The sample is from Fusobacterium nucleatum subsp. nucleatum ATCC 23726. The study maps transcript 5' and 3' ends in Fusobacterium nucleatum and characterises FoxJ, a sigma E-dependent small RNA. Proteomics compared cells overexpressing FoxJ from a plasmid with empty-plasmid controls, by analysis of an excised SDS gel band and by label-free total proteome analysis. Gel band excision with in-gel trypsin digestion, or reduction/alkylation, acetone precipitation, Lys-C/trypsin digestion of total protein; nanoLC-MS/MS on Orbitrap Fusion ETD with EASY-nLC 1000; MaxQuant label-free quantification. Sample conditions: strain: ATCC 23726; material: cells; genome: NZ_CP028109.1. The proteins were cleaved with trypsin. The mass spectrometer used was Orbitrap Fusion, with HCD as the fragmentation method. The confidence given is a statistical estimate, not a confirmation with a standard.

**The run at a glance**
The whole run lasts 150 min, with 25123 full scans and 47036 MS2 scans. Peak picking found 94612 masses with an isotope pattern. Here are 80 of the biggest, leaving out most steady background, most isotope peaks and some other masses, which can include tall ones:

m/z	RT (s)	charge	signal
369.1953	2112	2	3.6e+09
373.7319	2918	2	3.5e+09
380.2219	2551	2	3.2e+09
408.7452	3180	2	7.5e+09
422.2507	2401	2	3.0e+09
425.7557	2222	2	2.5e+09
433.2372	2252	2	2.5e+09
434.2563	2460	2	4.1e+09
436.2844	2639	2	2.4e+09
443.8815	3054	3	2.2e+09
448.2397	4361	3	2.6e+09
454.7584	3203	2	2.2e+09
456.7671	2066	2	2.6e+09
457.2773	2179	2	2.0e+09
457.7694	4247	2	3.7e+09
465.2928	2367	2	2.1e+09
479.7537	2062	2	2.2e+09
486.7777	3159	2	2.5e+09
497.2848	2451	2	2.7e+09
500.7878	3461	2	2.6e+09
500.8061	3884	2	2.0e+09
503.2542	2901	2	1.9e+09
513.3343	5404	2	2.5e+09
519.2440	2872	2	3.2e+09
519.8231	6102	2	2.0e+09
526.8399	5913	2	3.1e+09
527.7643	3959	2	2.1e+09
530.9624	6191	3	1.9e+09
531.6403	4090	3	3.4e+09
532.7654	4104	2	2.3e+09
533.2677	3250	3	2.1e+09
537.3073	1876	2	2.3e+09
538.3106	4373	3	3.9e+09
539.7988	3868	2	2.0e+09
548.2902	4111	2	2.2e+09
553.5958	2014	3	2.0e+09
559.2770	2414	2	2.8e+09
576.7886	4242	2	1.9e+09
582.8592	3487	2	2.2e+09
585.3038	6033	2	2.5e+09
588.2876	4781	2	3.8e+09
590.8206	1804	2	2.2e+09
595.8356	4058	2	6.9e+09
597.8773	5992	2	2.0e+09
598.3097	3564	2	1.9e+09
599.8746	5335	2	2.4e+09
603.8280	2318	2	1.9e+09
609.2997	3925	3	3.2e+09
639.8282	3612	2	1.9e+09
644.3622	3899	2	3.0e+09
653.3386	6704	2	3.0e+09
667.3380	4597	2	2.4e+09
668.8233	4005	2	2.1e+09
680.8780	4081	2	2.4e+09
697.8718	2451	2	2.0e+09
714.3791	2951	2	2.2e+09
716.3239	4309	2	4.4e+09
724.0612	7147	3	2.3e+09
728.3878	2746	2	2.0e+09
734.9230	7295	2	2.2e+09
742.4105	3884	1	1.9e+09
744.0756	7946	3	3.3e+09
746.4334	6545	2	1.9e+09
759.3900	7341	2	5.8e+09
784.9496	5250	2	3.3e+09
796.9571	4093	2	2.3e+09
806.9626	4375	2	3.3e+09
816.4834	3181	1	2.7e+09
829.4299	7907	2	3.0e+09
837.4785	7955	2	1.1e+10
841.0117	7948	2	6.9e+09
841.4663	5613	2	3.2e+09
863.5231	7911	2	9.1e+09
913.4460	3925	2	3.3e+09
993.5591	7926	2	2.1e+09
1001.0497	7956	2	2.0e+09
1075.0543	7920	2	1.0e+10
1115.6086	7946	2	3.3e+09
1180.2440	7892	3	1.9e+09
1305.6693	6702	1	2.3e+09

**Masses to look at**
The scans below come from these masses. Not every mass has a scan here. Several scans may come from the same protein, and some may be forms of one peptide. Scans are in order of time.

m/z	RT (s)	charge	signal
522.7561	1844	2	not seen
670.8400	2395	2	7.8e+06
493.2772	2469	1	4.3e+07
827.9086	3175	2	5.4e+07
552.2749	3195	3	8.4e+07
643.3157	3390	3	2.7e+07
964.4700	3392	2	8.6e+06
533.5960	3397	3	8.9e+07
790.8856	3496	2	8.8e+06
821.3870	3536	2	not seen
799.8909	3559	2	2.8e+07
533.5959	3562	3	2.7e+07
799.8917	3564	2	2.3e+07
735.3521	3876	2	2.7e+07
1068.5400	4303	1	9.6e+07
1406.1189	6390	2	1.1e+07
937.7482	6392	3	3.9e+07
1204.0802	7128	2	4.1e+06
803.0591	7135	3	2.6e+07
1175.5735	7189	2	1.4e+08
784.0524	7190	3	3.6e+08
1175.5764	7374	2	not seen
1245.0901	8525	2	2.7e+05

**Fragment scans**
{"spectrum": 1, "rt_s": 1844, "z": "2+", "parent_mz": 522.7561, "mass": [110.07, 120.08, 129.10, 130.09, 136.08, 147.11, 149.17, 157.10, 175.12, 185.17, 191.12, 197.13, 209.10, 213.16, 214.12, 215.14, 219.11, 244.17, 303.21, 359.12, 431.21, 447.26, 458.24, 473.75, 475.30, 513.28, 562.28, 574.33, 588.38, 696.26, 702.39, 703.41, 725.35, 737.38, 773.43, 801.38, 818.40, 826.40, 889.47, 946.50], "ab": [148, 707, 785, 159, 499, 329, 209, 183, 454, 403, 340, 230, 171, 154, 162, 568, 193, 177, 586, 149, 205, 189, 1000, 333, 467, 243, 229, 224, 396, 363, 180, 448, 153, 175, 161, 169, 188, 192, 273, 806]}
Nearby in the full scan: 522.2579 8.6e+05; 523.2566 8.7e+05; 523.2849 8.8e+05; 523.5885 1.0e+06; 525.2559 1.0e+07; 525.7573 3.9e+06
Interpreted peaks: 147.11 y1 +K; 447.26 y4 +KGD; 562.28 y5 +N(deam); 725.35 y6 +Y; 826.40 y7 +T; 219.11 b2 +FA; 129.10 y1-H2O; 130.09 y1-NH3; 191.12 a2; 120.08 imm(F); 136.08 imm(Y)
Top hit: FATYN(deam)KGDK [0.90]

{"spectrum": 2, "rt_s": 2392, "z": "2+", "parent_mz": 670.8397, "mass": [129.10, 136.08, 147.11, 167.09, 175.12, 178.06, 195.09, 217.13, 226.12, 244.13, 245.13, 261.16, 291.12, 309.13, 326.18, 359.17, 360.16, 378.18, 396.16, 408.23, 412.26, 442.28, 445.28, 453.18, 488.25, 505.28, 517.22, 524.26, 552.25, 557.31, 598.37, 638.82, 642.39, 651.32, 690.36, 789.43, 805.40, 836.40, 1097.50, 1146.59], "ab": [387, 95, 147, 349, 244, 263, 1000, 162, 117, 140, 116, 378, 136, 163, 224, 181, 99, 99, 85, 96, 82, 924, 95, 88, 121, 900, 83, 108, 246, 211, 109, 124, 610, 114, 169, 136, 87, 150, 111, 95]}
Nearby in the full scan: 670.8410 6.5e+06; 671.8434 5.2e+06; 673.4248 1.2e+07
Interpreted peaks: 147.11 y1 +K; 261.16 y2 +N; 408.23 y3 +F; 505.28 y4 +P; 690.36 y6 +GQ; 789.43 y7 +V; 1146.59 y11; 195.09 b2 +GH; 309.13 b3 +N; 396.16 b4 +S; 453.18 b5 +G; 552.25 b6 +V; 651.32 b7 +V; 836.40 b9 +GQ; 129.10 y1-H2O; 244.13 y2-NH3; 488.25 y4-NH3; 291.12 b3-H2O; 167.09 a2; 524.26 a6; 217.13 int. PF-CO; 226.12 int. QP; 245.13 int. PF; 359.17 int. PFN
Top hit: GHNSGVVGQPFNK [0.99]

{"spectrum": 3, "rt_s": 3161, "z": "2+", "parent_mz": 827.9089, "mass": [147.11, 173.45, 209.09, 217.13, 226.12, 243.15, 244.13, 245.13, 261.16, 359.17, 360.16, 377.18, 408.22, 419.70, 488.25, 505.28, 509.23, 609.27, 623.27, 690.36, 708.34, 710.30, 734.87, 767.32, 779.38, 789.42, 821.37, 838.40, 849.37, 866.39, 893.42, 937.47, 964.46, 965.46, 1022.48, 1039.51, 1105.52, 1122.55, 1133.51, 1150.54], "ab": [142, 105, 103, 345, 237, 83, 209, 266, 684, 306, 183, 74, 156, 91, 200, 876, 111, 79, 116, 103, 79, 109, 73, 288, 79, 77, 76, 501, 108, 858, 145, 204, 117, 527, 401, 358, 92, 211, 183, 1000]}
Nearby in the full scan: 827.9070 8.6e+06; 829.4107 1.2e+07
Relative to scan 2, this peptide measures about 314.14 Da heavier. The peaks in common include that scan's y1, y2, y3, y4, y6 and y7. Shifted by that mass: that scan's b2 to 509.23 (b4 here), b3 to 623.27 (b5 here), b4 to 710.30 (b6 here), b5 to 767.32 (b7 here), b6 to 866.39 (b8 here).
Interpreted peaks: 147.11 y1 +K; 261.16 y2 +N; 408.22 y3 +F; 505.28 y4 +P; 690.36 y6 +GQ; 789.42 y7 +V; 734.87 y14^2+; 509.23 b4; 623.27 b5 +N; 710.30 b6 +S; 767.32 b7 +G; 866.39 b8 +V; 965.46 b9 +V; 1022.48 b10 +G; 1150.54 b11 +Q; 243.15 y2-H2O; 244.13 y2-NH3; 488.25 y4-NH3; 849.37 b8-NH3; 1133.51 b11-NH3; 838.40 a8; 937.47 a9; 1122.55 a11; 217.13 int. PF-CO; 226.12 int. QP; 245.13 int. PF; 359.17 int. PFN
Top hit: WAGH(cam)NSGVVGQPFNK [0.55] / (cam)-WAGHNSGVVGQPFNK [0.15]

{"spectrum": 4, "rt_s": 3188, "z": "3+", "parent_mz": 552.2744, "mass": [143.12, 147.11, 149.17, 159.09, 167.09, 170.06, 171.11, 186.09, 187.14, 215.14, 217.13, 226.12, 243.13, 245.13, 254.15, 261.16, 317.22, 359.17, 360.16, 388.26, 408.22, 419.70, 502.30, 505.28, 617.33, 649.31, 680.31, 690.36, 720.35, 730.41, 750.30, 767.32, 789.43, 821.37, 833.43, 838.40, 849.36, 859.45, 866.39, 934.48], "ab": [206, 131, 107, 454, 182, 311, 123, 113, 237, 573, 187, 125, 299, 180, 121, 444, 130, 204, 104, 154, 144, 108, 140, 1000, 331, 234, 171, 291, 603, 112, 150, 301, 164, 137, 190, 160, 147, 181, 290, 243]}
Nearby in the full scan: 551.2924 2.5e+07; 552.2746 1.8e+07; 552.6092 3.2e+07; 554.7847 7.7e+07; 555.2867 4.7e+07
Against scan 2, this peptide measures about 314.14 Da heavier. The peaks in common include that scan's y1, y2, y3, y4, y6 and y7. Shifted by that mass: that scan's b5 to 767.32 (b7 here), b6 to 866.39 (b8 here).
Interpreted peaks: 147.11 y1 +K; 261.16 y2 +N; 408.22 y3 +F; 505.28 y4 +P; 690.36 y6 +GQ; 789.43 y7 +V; 767.32 b7; 866.39 b8 +V; 750.30 b7-NH3; 849.36 b8-NH3; 838.40 a8; 359.17 int. PFN; 159.09 imm(W)
Top hit: WAGH(cam)NSGVVGQPFNK [0.60] / (cam)-WAGHNSGVVGQPFNK [0.05]

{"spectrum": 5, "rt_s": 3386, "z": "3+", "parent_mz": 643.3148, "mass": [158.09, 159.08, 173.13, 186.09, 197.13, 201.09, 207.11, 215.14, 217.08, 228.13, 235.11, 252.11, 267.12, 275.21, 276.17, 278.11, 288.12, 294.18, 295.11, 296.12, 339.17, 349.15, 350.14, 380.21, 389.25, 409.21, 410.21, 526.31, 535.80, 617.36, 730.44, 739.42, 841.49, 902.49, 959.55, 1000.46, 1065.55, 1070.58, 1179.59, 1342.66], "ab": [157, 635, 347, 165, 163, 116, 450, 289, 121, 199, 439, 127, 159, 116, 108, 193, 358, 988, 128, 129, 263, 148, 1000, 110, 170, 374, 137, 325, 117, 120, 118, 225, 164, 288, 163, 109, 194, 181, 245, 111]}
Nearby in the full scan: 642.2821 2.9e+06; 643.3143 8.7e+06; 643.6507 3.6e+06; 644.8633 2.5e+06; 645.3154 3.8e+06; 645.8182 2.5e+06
Interpreted peaks: 275.21 y2 +KK; 389.25 y3 +N; 526.31 y4 +H; 739.42 y6 +NV; 902.49 y7 +Y; 1065.55 y8 +Y; 1179.59 y9 +N; 1342.66 y10 +Y; 159.08 b2 +SA; 288.12 b3 +E; 349.15 int. NAY; 380.21 int. HNK
Top hit: SAELNAYNYYNVHNKK [0.99]

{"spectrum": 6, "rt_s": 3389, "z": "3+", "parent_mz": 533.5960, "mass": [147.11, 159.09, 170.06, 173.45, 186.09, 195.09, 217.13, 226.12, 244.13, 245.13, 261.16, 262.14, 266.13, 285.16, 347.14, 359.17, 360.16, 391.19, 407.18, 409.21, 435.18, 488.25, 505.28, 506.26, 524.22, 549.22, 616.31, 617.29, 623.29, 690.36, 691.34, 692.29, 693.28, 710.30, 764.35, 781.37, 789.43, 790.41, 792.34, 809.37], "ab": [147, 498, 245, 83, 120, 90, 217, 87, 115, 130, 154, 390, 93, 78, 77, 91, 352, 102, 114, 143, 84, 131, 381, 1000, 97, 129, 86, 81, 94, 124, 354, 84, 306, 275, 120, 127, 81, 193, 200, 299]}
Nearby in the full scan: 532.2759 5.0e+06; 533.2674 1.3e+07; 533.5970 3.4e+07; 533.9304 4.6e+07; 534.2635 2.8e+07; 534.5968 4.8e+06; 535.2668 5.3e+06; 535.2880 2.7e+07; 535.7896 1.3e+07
Interpreted peaks: 147.11 y1 +K; 262.14 y2 +N(deam); 409.21 y3 +F; 506.26 y4 +P; 691.34 y6 +GQ; 790.41 y7 +V; 710.30 b7; 809.37 b8 +V; 244.13 y2-H2O; 488.25 y4-H2O; 617.29 y5-NH3; 549.22 b5-NH3; 692.29 b7-H2O; 693.28 b7-NH3; 347.14 b7-NH3^2+; 792.34 b8-NH3; 781.37 a8; 186.09 int. GQ; 195.09 int. GH; 217.13 int. PF-CO; 226.12 int. QP; 245.13 int. PF; 266.13 int. AGH; 285.16 int. VGQ; 360.16 int. PFN(deam); 159.09 imm(W)
Top hit: WAGHNSGVVGQPFN(deam)K [0.95]

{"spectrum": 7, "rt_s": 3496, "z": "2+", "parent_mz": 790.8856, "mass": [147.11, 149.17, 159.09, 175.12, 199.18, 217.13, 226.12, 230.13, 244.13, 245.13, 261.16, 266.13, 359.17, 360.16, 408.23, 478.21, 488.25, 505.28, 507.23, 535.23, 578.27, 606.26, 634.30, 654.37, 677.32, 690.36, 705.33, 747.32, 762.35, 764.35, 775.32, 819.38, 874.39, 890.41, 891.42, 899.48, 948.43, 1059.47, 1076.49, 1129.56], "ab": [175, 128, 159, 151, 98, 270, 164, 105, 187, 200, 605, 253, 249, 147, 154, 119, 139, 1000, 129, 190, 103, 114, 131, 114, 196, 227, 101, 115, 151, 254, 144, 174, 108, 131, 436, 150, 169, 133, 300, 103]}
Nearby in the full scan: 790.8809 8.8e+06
Against scan 2, this peptide measures about 240.09 Da heavier. Recurring here: scan 2's y1, y2, y3, y4 and y6. Shifted by that mass: that scan's b7 to 891.42 (b9 here), b9 to 1076.49 (b11 here).
Interpreted peaks: 147.11 y1 +K; 261.16 y2 +N; 408.23 y3 +F; 505.28 y4 +P; 690.36 y6 +GQ; 1129.56 y11; 891.42 b9; 948.43 b10 +G; 1076.49 b11 +Q; 244.13 y2-NH3; 488.25 y4-NH3; 775.32 b8-NH3; 874.39 b9-NH3; 1059.47 b11-NH3; 578.27 b12-H2O^2+; 230.13 a2; 217.13 int. PF-CO; 226.12 int. QP; 245.13 int. PF; 266.13 int. AGH; 359.17 int. PFN; 159.09 imm(W)
Top hit: WAGHN(-nh3)SGVVGQPFNK [0.70]

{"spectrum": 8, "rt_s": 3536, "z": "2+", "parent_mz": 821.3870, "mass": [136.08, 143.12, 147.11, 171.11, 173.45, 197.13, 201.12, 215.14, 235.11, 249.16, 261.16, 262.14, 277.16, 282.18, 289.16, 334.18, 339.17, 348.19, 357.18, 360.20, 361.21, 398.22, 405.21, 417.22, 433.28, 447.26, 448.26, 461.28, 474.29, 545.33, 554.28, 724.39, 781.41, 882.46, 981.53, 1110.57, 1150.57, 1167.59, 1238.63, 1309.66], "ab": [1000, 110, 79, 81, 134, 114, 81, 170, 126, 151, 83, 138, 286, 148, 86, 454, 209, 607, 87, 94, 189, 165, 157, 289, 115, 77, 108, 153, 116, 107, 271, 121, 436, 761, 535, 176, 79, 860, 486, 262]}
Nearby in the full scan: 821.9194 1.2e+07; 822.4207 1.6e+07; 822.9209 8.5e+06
Interpreted peaks: 147.11 y1 +K; 261.16 y2 +N; 398.22 y3 +H; 357.18 b3 +ELN; 339.17 b3-H2O; 215.14 a2; 136.08 imm(Y)
Top hit: ELNAYNYYNVHNK [0.30]

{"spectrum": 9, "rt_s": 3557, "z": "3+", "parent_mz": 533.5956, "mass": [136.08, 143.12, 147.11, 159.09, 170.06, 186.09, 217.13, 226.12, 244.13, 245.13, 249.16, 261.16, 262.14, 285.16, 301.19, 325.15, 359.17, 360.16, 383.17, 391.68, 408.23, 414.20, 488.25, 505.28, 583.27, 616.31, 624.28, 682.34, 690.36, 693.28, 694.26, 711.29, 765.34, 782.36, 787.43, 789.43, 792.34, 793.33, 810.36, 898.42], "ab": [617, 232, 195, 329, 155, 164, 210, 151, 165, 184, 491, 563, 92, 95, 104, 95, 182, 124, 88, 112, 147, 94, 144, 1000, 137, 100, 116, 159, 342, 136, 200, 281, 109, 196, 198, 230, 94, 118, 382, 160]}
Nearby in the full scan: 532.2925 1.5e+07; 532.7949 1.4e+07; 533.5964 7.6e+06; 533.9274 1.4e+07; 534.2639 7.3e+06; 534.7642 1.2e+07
Relative to scan 2, the neutral mass is about 258.10 Da heavier. Recurring here: that scan's y1, y2, y3, y4, y6 and y7. Moved by the same mass: scan 2's b5 to 711.29 (b7 here), b6 to 810.36 (b8 here).
Interpreted peaks: 147.11 y1 +K; 261.16 y2 +N; 408.23 y3 +F; 505.28 y4 +P; 690.36 y6 +GQ; 789.43 y7 +V; 711.29 b7; 810.36 b8 +V; 244.13 y2-NH3; 488.25 y4-NH3; 616.31 y5-NH3; 693.28 b7-H2O; 694.26 b7-NH3; 792.34 b8-H2O; 793.33 b8-NH3; 782.36 a8; 186.09 int. GQ; 217.13 int. PF-CO; 226.12 int. QP; 245.13 int. PF; 285.16 int. VGQ; 359.17 int. PFN; 159.09 imm(W)
Top hit: WAGHN(deam)SGVVGQPFNK [0.90]

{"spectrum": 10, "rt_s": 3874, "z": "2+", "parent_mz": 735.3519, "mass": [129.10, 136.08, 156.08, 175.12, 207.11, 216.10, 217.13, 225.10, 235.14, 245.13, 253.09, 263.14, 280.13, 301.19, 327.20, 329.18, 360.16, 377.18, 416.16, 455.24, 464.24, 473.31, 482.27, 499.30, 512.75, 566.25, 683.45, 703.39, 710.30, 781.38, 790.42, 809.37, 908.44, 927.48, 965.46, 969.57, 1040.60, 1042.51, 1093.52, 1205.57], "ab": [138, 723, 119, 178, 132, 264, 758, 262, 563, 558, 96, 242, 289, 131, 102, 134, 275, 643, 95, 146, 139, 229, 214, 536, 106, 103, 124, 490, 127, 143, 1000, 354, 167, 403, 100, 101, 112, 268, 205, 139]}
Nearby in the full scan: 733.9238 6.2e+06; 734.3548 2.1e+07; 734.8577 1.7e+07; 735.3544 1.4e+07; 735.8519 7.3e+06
Relative to scan 6, this peptide measures about 129.08 Da lighter. Shared peaks include that scan's b7 and b8. Moved by the same mass: scan 6's y3 to 280.13 (y2 here), y4 to 377.18 (y3 here).
Interpreted peaks: 280.13 y2 +FN; 377.18 y3 +P; 566.25 b5; 710.30 b7 +SG; 809.37 b8 +V; 908.44 b9 +V; 965.46 b10 +G; 1093.52 b11 +Q; 360.16 y3-NH3; 781.38 a8
Top hit: WAGHNSGVVGQPFN [0.99]

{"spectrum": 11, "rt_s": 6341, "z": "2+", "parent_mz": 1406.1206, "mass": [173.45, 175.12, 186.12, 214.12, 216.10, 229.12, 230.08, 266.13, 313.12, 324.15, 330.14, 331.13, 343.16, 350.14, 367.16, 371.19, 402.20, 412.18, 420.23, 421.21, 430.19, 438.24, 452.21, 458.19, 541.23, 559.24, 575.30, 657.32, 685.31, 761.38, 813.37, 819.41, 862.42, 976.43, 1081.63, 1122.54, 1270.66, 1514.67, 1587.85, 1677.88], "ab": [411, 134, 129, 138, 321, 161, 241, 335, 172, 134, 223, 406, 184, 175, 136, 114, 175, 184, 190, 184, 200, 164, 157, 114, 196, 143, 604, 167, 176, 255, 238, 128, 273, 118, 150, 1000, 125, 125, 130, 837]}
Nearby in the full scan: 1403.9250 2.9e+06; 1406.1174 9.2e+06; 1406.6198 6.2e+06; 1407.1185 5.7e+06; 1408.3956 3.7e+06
Interpreted peaks: 438.24 y3 +QYK; 575.30 y4 +H; 761.38 y5 +W; 862.42 y6 +T; 1122.54 y8 +PY; 1514.67 y12; 216.10 b2 +TN; 331.13 b3 +N(deam); 430.19 b4 +V; 559.24 b5 +E; 420.23 y3-H2O; 421.21 y3-NH3; 313.12 b3-H2O; 412.18 b4-H2O; 541.23 b5-H2O; 402.20 a4; 229.12 int. VE; 230.08 int. NN(deam); 266.13 int. HQ; 324.15 int. WH; 350.14 int. SFD; 452.21 int. WHQ; 458.19 int. NN(deam)VE; 685.31 int. PYTWH; 813.37 int. PYTWHQ
Top hit: TNN(deam)VELSFDFEGGYDPYTWHQYK [0.85]

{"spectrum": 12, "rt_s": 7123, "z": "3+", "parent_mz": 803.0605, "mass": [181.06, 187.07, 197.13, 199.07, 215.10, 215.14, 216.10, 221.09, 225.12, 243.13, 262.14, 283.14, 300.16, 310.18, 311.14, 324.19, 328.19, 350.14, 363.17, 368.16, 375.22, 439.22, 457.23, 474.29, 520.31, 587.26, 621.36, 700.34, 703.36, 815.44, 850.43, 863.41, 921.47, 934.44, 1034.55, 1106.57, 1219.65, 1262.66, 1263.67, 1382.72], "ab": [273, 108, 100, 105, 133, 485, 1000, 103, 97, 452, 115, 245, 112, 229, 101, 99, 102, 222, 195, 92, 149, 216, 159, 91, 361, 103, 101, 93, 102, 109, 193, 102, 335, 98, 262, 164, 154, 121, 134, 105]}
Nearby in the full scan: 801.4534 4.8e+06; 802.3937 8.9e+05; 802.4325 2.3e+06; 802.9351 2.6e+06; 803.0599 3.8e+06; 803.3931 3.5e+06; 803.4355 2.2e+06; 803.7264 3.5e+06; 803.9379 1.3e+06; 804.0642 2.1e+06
Interpreted peaks: 310.18 y2 +YK; 520.31 y4 +PL; 621.36 y5 +T; 815.44 y6 +H(cam); 1106.57 y8 +YQ; 1219.65 y9 +L; 1382.72 y10 +Y; 216.10 b2 +SQ; 363.17 b3 +F; 199.07 b2-NH3; 300.16 int. GEI; 350.14 int. YGE; 368.16 int. FYG; 587.26 int. YQH(cam)T
Top hit: SQFYGEIEAYLYQH(cam)TPLYK [0.90]

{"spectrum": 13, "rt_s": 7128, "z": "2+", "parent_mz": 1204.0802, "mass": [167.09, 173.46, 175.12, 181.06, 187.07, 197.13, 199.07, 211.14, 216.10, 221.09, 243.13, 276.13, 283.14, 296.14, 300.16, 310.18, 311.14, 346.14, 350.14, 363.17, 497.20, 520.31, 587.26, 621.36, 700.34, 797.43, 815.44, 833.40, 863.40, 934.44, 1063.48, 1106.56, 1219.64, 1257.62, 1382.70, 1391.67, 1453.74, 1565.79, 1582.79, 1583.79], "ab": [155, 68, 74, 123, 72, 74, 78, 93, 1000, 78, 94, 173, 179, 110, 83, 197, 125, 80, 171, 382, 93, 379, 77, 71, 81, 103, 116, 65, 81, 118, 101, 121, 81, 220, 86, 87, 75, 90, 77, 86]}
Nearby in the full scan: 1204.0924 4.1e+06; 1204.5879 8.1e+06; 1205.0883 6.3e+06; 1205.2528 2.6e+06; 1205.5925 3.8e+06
Same neutral mass as scan 12, in a different charge state and at about the same time. The peaks in common include scan 12's b3, y2, y4, y5, y6, y8, y9 and y10.
Interpreted peaks: 310.18 y2 +YK; 520.31 y4 +PL; 621.36 y5 +T; 815.44 y6 +H(cam); 1106.56 y8 +YQ; 1219.64 y9 +L; 1382.70 y10 +Y; 1453.74 y11 +A; 1582.79 y12 +E; 216.10 b2 +SQ; 363.17 b3 +F; 797.43 y6-H2O; 199.07 b2-NH3; 346.14 b3-NH3; 187.07 int. GE; 211.14 int. PL; 221.09 int. YG; 243.13 int. EI; 276.13 int. QF; 283.14 int. FY-CO; 296.14 int. H(cam)T; 300.16 int. GEI; 311.14 int. FY; 350.14 int. YGE; 497.20 int. FYGE; 587.26 int. YQH(cam)T; 1583.79 y12 isotope
Top hit: SQFYGEIEAYLYQH(cam)TPLYK [0.90]

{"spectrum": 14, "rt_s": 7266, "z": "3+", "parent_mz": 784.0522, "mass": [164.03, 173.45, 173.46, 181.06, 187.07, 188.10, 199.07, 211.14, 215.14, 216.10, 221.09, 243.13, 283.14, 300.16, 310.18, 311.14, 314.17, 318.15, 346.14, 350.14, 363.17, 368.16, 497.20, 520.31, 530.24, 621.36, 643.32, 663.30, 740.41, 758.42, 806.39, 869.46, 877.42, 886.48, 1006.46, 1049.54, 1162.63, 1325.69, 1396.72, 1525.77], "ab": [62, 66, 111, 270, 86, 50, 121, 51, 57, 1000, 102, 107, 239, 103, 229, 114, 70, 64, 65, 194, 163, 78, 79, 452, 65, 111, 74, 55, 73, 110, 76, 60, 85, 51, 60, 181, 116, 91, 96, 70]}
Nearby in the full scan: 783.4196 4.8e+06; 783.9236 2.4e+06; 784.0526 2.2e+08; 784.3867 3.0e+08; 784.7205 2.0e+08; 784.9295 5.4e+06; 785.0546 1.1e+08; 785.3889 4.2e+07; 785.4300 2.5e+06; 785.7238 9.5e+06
Relative to scan 13, this peptide measures about 57.01 Da lighter. The peaks in common include that scan's b2, b3, y2, y4 and y5. Moved by the same mass: scan 13's y6 to 758.42, y8 to 1049.54, y9 to 1162.63, y10 to 1325.69, y11 to 1396.72.
Interpreted peaks: 310.18 y2 +YK; 520.31 y4 +PL; 621.36 y5 +T; 758.42 y6 +H; 886.48 y7 +Q; 1049.54 y8 +Y; 1162.63 y9 +L; 1325.69 y10 +Y; 1396.72 y11 +A; 1525.77 y12 +E; 216.10 b2 +SQ; 363.17 b3 +F; 740.41 y6-H2O; 869.46 y7-NH3; 199.07 b2-NH3; 346.14 b3-NH3; 188.10 a2; 187.07 int. GE; 211.14 int. PL; 215.14 int. EI-CO; 221.09 int. YG; 243.13 int. EI; 283.14 int. FY-CO; 300.16 int. GEI; 311.14 int. FY; 314.17 int. IEA; 350.14 int. YGE; 368.16 int. FYG; 497.20 int. FYGE; 530.24 int. YQHT
Top hit: SQFYGEIEAYLYQHTPLYK [0.99]

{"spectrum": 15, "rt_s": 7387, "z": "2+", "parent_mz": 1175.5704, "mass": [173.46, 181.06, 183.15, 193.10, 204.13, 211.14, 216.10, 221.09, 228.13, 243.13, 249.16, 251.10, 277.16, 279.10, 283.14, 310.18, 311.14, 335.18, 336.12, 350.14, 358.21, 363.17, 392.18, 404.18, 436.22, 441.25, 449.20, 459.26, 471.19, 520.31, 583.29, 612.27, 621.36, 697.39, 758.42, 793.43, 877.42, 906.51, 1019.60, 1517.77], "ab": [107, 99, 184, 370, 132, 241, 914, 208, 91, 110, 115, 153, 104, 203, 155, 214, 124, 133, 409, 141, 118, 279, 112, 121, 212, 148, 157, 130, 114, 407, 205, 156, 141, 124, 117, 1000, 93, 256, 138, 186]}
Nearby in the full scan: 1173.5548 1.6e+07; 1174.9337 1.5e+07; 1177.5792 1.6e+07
Same neutral mass as scan 14, at another charge, but 2 min later. The peaks in common include that scan's b2, b3, y2, y4, y5 and y6.
Interpreted peaks: 310.18 y2 +YK; 520.31 y4 +PL; 621.36 y5 +T; 758.42 y6 +H; 216.10 b2 +SQ; 363.17 b3 +F; 335.18 a3; 350.14 int. YGE
Top hit: SQFYGEIEAYLYQHTPLYK [0.90]

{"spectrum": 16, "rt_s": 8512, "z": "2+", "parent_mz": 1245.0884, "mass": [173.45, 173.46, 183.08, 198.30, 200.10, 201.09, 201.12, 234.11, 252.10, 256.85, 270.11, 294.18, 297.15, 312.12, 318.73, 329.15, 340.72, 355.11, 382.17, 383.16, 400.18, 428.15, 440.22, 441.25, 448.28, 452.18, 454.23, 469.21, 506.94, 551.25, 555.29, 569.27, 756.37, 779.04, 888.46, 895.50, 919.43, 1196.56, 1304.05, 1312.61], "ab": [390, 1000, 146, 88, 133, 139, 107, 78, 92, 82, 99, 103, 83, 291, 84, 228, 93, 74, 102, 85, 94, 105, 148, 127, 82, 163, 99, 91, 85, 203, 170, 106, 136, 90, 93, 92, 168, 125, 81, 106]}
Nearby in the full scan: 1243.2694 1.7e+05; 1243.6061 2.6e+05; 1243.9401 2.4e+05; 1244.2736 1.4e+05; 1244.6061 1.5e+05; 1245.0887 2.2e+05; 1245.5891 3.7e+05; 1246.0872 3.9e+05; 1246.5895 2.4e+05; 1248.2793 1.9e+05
Interpreted peaks: 294.18 y2 +FK; 441.25 y3 +F; 555.29 y4 +N; 756.37 y6 +SN; 919.43 y7 +Y; 200.10 b2 +QA; 329.15 b3 +E; 400.18 b4 +A; 183.08 b2-NH3; 312.12 b3-NH3; 382.17 b4-H2O; 383.16 b4-NH3; 469.21 b5-H2O; 440.22 int. YIY
Top hit: QAEASVLFDFADYIYSNNFFK [0.90]

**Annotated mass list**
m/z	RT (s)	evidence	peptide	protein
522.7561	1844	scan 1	FATYN(deam)KGDK	Major outer membrane protein (D5RCR8)
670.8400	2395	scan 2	GHNSGVVGQPFNK	Major outer membrane protein (D5RCR8)
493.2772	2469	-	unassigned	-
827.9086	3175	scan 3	WAGH(cam)NSGVVGQPFNK (uncertain)	Major outer membrane protein (D5RCR8), if the peptide is right
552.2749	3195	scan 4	WAGH(cam)NSGVVGQPFNK (uncertain)	Major outer membrane protein (D5RCR8), if the peptide is right
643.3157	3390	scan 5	SAELNAYNYYNVHNKK	Major outer membrane protein (D5RCR8)
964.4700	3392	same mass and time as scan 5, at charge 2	SAELNAYNYYNVHNKK	Major outer membrane protein (D5RCR8)
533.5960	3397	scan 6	WAGHNSGVVGQPFN(deam)K	Major outer membrane protein (D5RCR8)
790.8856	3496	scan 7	WAGHN(-nh3)SGVVGQPFNK (uncertain)	Major outer membrane protein (D5RCR8), if the peptide is right
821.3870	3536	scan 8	ELNAYNYYNVHNK (only a guess)	Major outer membrane protein (D5RCR8), if the peptide is right
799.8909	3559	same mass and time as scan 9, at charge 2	WAGHN(deam)SGVVGQPFNK	Major outer membrane protein (D5RCR8)
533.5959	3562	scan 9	WAGHN(deam)SGVVGQPFNK	Major outer membrane protein (D5RCR8)
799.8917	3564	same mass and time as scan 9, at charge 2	WAGHN(deam)SGVVGQPFNK	Major outer membrane protein (D5RCR8)
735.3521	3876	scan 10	WAGHNSGVVGQPFN	Major outer membrane protein (D5RCR8)
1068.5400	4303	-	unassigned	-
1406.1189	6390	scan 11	TNN(deam)VELSFDFEGGYDPYTWHQYK	Major outer membrane protein (D5RCR8)
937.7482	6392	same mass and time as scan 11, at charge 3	TNN(deam)VELSFDFEGGYDPYTWHQYK	Major outer membrane protein (D5RCR8)
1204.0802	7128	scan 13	SQFYGEIEAYLYQH(cam)TPLYK	Major outer membrane protein (D5RCR8)
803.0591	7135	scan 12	SQFYGEIEAYLYQH(cam)TPLYK	Major outer membrane protein (D5RCR8)
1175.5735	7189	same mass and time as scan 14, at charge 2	SQFYGEIEAYLYQHTPLYK	Major outer membrane protein (D5RCR8)
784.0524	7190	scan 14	SQFYGEIEAYLYQHTPLYK	Major outer membrane protein (D5RCR8)
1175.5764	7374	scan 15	SQFYGEIEAYLYQHTPLYK	Major outer membrane protein (D5RCR8)
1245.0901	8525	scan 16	QAEASVLFDFADYIYSNNFFK	Major outer membrane protein (D5RCR8)

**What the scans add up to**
- Scans 1, 2, 5, 6, 9, 10, 11, 12, 13, 14, 15 and 16: 8 peptides of Major outer membrane protein (HMPREF0397_1003, D5RCR8). These scans cover residues 166-186, 200-214, 235-259 and 261-302 of its 368 residues. Scans 3, 4, 7 and 8 may belong here too.